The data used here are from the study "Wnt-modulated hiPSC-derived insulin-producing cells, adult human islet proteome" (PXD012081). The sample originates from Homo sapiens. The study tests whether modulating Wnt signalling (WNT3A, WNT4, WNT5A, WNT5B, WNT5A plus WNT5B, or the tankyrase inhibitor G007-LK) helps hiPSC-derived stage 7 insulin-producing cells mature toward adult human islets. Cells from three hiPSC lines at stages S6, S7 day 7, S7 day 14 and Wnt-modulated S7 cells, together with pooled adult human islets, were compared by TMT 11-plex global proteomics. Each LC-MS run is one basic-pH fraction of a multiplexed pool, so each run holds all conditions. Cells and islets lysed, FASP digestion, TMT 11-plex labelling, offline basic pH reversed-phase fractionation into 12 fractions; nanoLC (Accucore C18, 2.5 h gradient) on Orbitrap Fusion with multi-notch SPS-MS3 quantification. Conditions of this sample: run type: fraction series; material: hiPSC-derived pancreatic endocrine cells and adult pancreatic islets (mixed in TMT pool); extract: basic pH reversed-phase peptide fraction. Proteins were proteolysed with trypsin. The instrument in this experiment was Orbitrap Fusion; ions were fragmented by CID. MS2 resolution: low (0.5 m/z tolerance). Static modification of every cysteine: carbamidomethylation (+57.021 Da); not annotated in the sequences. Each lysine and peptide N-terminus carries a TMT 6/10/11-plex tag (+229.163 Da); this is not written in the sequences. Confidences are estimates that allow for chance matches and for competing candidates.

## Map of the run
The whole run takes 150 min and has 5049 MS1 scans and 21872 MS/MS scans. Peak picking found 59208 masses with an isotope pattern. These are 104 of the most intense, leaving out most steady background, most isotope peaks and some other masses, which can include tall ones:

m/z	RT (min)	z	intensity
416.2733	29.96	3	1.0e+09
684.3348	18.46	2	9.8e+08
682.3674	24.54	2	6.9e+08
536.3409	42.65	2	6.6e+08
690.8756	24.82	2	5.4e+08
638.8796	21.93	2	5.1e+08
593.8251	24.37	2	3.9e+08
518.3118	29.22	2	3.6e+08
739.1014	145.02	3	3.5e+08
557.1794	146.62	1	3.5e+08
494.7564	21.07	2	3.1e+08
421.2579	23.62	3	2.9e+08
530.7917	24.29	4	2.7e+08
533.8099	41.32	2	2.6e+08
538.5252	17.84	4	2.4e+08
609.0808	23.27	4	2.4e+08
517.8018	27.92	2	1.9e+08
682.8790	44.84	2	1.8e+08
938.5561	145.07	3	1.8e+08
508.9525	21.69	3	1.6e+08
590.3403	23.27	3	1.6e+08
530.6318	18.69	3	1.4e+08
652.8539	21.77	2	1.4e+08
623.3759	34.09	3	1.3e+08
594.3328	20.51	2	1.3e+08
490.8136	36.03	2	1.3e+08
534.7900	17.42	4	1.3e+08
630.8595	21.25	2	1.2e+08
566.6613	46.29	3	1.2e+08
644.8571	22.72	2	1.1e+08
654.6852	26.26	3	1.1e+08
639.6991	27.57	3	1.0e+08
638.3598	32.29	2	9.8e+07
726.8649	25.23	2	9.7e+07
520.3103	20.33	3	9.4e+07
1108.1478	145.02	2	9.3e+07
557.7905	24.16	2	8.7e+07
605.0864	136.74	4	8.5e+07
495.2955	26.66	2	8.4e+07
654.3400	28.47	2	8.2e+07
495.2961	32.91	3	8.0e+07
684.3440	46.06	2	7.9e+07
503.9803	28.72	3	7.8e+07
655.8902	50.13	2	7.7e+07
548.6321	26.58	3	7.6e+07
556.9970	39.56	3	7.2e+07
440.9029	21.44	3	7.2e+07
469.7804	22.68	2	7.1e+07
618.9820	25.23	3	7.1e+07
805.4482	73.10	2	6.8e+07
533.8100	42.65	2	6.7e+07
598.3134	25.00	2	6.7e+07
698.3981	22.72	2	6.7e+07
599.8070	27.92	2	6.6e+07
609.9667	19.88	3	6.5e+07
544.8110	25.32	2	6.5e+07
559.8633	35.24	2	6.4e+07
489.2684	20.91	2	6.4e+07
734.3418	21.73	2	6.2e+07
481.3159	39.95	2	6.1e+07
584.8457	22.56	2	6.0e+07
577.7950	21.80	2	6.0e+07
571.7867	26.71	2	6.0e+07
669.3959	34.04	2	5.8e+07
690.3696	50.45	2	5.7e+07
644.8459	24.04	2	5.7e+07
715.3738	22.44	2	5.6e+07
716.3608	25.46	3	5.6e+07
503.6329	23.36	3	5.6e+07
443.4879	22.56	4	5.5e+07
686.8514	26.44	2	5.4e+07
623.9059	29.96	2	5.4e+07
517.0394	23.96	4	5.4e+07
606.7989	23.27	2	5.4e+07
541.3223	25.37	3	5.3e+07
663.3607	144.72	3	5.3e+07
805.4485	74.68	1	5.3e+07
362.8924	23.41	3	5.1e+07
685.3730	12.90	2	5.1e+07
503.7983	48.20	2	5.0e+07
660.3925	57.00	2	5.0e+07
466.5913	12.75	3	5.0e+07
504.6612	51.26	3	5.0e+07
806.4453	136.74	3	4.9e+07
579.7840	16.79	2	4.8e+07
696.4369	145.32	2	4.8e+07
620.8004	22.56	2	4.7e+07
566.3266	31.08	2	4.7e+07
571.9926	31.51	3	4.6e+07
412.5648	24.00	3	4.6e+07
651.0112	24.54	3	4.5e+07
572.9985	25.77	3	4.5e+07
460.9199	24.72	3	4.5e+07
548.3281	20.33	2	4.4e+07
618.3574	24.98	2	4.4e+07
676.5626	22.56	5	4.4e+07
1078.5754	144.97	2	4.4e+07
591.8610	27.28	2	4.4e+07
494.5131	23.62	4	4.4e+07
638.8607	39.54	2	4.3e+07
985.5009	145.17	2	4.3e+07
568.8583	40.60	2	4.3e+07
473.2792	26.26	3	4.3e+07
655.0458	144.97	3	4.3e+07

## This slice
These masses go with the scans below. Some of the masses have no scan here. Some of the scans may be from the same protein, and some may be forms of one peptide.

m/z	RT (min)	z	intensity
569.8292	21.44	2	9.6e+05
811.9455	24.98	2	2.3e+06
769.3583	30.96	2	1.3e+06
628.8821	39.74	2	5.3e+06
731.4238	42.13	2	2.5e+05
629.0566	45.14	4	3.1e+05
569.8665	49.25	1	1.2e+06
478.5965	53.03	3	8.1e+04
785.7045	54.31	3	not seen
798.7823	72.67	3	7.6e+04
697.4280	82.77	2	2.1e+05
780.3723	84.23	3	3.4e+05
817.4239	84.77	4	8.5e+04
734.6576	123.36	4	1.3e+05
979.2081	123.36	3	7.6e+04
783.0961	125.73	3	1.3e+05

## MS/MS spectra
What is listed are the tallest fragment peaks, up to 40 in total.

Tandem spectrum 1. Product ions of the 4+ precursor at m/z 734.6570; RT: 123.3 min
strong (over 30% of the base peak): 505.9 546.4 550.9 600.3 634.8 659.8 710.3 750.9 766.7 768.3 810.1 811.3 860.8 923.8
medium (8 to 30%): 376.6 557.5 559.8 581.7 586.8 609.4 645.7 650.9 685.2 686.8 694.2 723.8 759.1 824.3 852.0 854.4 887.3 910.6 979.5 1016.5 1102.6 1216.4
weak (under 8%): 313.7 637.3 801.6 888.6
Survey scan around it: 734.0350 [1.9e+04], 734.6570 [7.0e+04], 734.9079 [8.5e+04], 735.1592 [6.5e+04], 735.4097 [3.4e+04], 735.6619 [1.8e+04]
What each peak is: 376.6 [y1 +K] | 634.8 [y3 +EE] | 581.7 [y6++ +AKV] | 645.7 [y7++ +Q] | 710.3 [y8++ +E] | 766.7 [y9++ +I] | 810.1 [y10++ +S] | 860.8 [y11++ +T] | 659.8 [b10++] | 824.3 [b13++ +SIE] | 923.8 [b15++ +QA] | 1216.4 [b18++ +KVE] | 694.2 [b11-H2O++] | 750.9 [b12-H2O++] | 1016.5 [b7 or y14-H2O++]
Hits:
1) LQDDSVETVTSIEQAKVEEK (0.99)

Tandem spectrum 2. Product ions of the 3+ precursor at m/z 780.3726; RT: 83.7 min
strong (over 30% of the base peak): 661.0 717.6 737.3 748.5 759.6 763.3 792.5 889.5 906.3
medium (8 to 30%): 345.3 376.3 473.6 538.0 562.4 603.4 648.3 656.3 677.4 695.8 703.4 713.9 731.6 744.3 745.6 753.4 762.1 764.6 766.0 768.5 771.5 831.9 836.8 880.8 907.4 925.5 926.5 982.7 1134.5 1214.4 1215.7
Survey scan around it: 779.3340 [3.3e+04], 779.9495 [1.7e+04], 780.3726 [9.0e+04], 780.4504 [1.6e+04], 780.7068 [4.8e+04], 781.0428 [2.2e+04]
What each peak is: 376.3 [y1 +K] | 562.4 [y2 +W] | 677.4 [y3 +D] | 792.5 [y4 +D] | 1134.5 [y7 +DLN] | 762.1 [y10++ +QEM] | 473.6 [b6++] | 538.0 [b7++ +E] | 603.4 [b8++ +M] | 661.0 [b9++ +D] | 717.6 [b10++ +L] | 831.9 [b12++ +ND] | 889.5 [b13++ +D] | 982.7 [b14++ +W]
Hits:
1) SHESFQEMDLNDDWK (0.99)

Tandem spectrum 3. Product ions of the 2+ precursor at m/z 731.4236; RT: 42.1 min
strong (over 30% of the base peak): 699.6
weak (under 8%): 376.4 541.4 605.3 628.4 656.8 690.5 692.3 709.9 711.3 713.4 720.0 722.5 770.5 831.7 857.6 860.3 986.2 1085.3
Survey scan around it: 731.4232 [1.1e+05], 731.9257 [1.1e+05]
What each peak is: 376.4 [y1 +K] | 770.5 [y5] | 857.6 [y6 +S] | 605.3 [b3 +M[Oxidation]VE] | 692.3 [b4 +S] | 722.5 [precursor-H2O++]
Hits:
1) M[Oxidation]VESPPSLK (0.90)

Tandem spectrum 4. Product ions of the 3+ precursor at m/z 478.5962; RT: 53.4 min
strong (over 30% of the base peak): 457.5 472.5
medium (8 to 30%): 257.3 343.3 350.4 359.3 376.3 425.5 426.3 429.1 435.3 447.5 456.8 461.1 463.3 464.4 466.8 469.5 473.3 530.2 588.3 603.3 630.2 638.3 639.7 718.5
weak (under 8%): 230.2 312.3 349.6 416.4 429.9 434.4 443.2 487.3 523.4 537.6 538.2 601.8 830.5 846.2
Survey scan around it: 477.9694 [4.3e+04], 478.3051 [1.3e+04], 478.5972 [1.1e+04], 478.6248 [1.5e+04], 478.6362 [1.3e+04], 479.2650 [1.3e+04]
What each peak is: 588.3 [b4] | 630.2 [b10++] | 830.5 [b6-H2O] | 350.4 [b5-H2O++ or y6-H2O++] | 472.5 [precursor-H2O+++]
Hits:
1) EAASEMARALR (0.90)
2) NLMEMVAQLR (0.05)

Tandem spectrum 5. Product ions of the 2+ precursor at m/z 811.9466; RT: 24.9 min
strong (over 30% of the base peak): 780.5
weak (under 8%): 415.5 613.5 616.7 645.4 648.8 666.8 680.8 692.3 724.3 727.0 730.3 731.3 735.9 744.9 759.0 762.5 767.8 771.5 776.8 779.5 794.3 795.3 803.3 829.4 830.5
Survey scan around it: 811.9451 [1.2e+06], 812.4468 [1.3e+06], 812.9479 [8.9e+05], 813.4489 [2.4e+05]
What each peak is: 794.3 [y9] | 829.4 [b3 +ELK] | 795.3 [y9 isotope]
Hits:
1) ELKPM[Oxidation]ASGASSA (0.99)

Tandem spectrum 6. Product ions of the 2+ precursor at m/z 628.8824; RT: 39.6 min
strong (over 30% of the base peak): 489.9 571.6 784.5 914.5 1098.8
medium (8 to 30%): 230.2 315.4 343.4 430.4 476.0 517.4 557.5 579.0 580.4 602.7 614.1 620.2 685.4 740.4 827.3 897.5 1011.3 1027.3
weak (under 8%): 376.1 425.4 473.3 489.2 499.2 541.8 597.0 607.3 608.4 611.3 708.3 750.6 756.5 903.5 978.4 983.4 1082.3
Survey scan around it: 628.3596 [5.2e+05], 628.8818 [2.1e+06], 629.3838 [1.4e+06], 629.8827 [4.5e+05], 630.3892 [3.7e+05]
What each peak is: 473.3 [y4] | 740.4 [y7 +PAV] | 827.3 [y8 +S] | 914.5 [y9 +S] | 343.4 [b1 +L] | 430.4 [b2 +S] | 517.4 [b3 +S] | 614.1 [b4 +P] | 685.4 [b5 +A] | 784.5 [b6 +V] | 897.5 [b7 +I] | 1011.3 [b8 +N] | 499.2 [b3-H2O] | 315.4 [a1] | 489.2 [a3] | 756.5 [a6]
Hits:
1) LSSPAVINAR (0.99)

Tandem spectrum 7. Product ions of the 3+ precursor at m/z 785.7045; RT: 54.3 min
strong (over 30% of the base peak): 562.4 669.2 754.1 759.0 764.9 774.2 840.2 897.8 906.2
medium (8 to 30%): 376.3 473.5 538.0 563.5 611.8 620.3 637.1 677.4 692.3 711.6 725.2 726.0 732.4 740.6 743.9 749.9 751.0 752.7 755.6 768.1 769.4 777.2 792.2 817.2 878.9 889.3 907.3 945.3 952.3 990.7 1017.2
Against scan 2, this peptide measures about 16.00 Da heavier. Recurring here: that scan's b6++, b7++, y1, y2 and y3. Moved by the same mass, divided by the ion's charge: scan 2's b8++ to 611.8, b9++ to 669.2, b10++ to 725.2, b12++ to 840.2, b13++ to 897.8.
What each peak is: 376.3 [y1 +K] | 562.4 [y2 +W] | 677.4 [y3 +D] | 473.5 [b6++] | 538.0 [b7++ +E] | 611.8 [b8++ +M[Oxidation]] | 669.2 [b9++ +D] | 725.2 [b10++ +L] | 840.2 [b12++ +ND] | 897.8 [b13++ +D] | 990.7 [b14++ +W] | 563.5 [y2 isotope]
Hits:
1) SHESFQEM[Oxidation]DLNDDWK (0.99)

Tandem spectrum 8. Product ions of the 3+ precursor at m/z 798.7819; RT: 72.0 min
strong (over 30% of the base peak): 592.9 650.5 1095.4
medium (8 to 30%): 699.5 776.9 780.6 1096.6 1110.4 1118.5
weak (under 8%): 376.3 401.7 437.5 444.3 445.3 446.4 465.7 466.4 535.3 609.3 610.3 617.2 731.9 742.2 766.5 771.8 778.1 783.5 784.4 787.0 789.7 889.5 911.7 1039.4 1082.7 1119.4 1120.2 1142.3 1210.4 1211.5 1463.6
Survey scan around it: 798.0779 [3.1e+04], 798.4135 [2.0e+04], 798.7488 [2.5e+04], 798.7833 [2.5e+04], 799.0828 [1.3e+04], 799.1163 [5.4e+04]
What each peak is: 376.3 [y1 +K] | 617.2 [y3 +QL] | 780.6 [y4 +Y] | 1095.4 [y7 +PSM] | 437.5 [b5++] | 535.3 [b7++ +PV] | 592.9 [b8++ +D] | 650.5 [b9++ +D] | 889.5 [b13++] | 1096.6 [y7 isotope]
Hits:
1) GAASKPVDDPSMYQLK (0.99)

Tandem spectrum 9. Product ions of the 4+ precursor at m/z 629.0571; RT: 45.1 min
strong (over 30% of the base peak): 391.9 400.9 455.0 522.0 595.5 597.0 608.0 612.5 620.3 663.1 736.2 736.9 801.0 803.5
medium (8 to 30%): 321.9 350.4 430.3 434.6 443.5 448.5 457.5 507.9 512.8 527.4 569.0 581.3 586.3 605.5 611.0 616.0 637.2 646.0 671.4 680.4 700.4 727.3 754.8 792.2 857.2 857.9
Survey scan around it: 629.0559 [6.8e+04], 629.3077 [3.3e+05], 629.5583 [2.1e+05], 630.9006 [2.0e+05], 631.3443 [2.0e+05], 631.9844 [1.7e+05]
What each peak is: 430.3 [y4] | 586.3 [y6 +GV] | 700.4 [y7 +N] | 455.0 [y9++ +AH] | 569.0 [y11++ +ID] | 612.5 [y12++ +S] | 663.1 [y13++ +T] | 736.2 [y14++ +F] | 801.0 [y15++ +E] | 857.9 [y16++ +I] | 527.4 [b2 +CH] | 321.9 [b3++ +D] | 350.4 [b4++ +G] | 400.9 [b5++ +T] | 457.5 [b6++ +I] | 522.0 [b7++ +E] | 595.5 [b8++ +F] | 646.0 [b9++ +T] | 803.5 [b12++ +SID] | 680.4 [b10-H2O++]
Hits:
1) CHDGTIEFTSIDAHNGVAPSR (0.99)

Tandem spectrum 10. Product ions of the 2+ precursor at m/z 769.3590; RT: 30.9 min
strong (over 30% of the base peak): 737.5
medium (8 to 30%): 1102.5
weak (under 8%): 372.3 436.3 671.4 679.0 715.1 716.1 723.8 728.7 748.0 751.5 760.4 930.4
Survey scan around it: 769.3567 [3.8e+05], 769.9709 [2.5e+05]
What each peak is: 436.3 [y3 +M[Oxidation]NR] | 671.4 [b4] | 930.4 [b6 +CV] | 1102.5 [b8 +GD] | 760.4 [precursor-H2O++]
Hits:
1) GPWTCVGDM[Oxidation]NR (0.90)

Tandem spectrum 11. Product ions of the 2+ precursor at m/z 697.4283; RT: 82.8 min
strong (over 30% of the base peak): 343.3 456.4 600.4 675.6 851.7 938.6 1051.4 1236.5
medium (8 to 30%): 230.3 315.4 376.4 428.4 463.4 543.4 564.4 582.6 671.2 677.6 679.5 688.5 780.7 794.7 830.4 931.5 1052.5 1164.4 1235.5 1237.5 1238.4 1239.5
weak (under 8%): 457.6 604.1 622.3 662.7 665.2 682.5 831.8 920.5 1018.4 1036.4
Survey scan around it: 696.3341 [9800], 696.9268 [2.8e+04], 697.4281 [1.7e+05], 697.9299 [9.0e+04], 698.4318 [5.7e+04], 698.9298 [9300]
What each peak is: 376.4 [y1 +K] | 463.4 [y2 +S] | 564.4 [y3 +T] | 794.7 [y5 +VM] | 851.7 [y6 +G] | 938.6 [y7 +S] | 343.3 [b1 +L] | 456.4 [b2 +I] | 543.4 [b3 +S] | 600.4 [b4 +G] | 931.5 [b7 +VMT] | 920.5 [y7-H2O] | 582.6 [b4-H2O] | 682.5 [b5-NH3] | 315.4 [a1] | 428.4 [a2] | 688.5 [precursor-H2O++] | 457.6 [b2 isotope]
Hits:
1) LISGVMTSK (0.99)

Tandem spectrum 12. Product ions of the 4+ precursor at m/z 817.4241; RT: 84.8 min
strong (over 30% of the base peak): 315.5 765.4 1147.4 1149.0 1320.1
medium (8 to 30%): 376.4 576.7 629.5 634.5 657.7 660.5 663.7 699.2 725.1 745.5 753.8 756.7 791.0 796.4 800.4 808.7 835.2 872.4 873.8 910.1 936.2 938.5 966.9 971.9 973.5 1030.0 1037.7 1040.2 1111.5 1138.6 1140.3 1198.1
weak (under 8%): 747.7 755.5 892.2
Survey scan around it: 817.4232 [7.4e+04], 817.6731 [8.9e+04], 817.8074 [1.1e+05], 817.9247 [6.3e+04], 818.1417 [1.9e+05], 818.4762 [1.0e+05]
What each peak is: 376.4 [y1 +K] | 629.5 [y3 +PR] | 315.5 [y3++] | 873.8 [y5 +ED] | 725.1 [y10++] | 753.8 [y11++ +G] | 835.2 [y12++ +Y] | 936.2 [y14++ +SD] | 971.9 [y15++ +A] | 663.7 [b10++] | 699.2 [b11++ +A] | 800.4 [b13++ +SD] | 910.1 [b15++ +YG] | 966.9 [b16++ +L] | 1040.2 [b17++ +F] | 1140.3 [b19++ +LS] | 791.0 [b13-H2O++] | 1198.1 [b20++ or b9]
Hits:
1) ERVPEAQTGQASDYGLFLSDEDPRK (0.99)

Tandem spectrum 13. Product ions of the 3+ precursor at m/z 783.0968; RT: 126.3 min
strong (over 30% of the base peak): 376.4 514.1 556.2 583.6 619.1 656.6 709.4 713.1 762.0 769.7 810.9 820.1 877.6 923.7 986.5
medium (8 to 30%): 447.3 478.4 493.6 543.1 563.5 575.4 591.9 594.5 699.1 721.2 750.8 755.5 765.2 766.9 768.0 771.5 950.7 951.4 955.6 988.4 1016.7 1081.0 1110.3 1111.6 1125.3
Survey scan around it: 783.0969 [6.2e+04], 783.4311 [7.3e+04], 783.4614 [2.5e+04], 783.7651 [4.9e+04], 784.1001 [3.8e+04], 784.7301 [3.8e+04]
What each peak is: 376.4 [y1 +K] | 447.3 [y2 +A] | 594.5 [y3 +M[Oxidation]] | 709.4 [y4 +D] | 923.7 [y6 +IT] | 583.6 [y8++ +EI] | 955.6 [b6] | 478.4 [b6++] | 514.1 [b7++ +A] | 563.5 [b8++ +V] | 591.9 [b9++ +G] | 656.6 [b10++ +E] | 713.1 [b11++ +I] | 769.7 [b12++ +I] | 820.1 [b13++ +T] | 877.6 [b14++ +D] | 951.4 [b15++ +M[Oxidation]] | 986.5 [b16++ +A]
Hits:
1) HLAEQFAVGEIITDM[Oxidation]AK (0.99)

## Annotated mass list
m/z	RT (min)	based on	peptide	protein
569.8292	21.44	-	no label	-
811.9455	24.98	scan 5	ELKPM[Oxidation]ASGASSA	SLC44A1
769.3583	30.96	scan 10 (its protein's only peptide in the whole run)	GPWTCVGDM[Oxidation]NR	DNASE2 (rests on one peptide)
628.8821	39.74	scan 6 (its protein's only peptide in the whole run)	LSSPAVINAR	PRSS3 (rests on one peptide)
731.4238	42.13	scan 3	M[Oxidation]VESPPSLK	ALG11
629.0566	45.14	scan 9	CHDGTIEFTSIDAHNGVAPSR	VRK1
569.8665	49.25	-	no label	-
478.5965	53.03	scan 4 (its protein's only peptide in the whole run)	EAASEMARALR	CUL9 (rests on one peptide)
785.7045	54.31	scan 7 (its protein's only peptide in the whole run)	SHESFQEM[Oxidation]DLNDDWK	FKBP14 (rests on one peptide)
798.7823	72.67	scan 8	GAASKPVDDPSMYQLK	TLN2
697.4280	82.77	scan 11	LISGVMTSK	SLC44A1
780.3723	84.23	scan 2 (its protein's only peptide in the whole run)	SHESFQEMDLNDDWK	FKBP14 (rests on one peptide)
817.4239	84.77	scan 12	ERVPEAQTGQASDYGLFLSDEDPRK	TLN2
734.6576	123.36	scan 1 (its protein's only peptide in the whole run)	LQDDSVETVTSIEQAKVEEK	FNTB (rests on one peptide)
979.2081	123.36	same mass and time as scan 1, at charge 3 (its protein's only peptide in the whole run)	LQDDSVETVTSIEQAKVEEK	FNTB (rests on one peptide)
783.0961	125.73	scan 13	HLAEQFAVGEIITDM[Oxidation]AK	VRK1

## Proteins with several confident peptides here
- Scans 5 and 11: 2 peptides of Choline transporter-like protein 1 (SLC44A1, Q8WWI5). These scans cover residues 204-212 and 646-657 of its 657 residues.
- Scans 8 and 12: 2 peptides of Talin-2 (TLN2, Q9Y4G6). These scans cover residues 36-60 and 2101-2116 of its 2542 residues.
- Scans 9 and 13: 2 peptides of Serine/threonine-protein kinase VRK1 (VRK1, Q99986). These scans cover residues 18-34 and 220-240 of its 396 residues.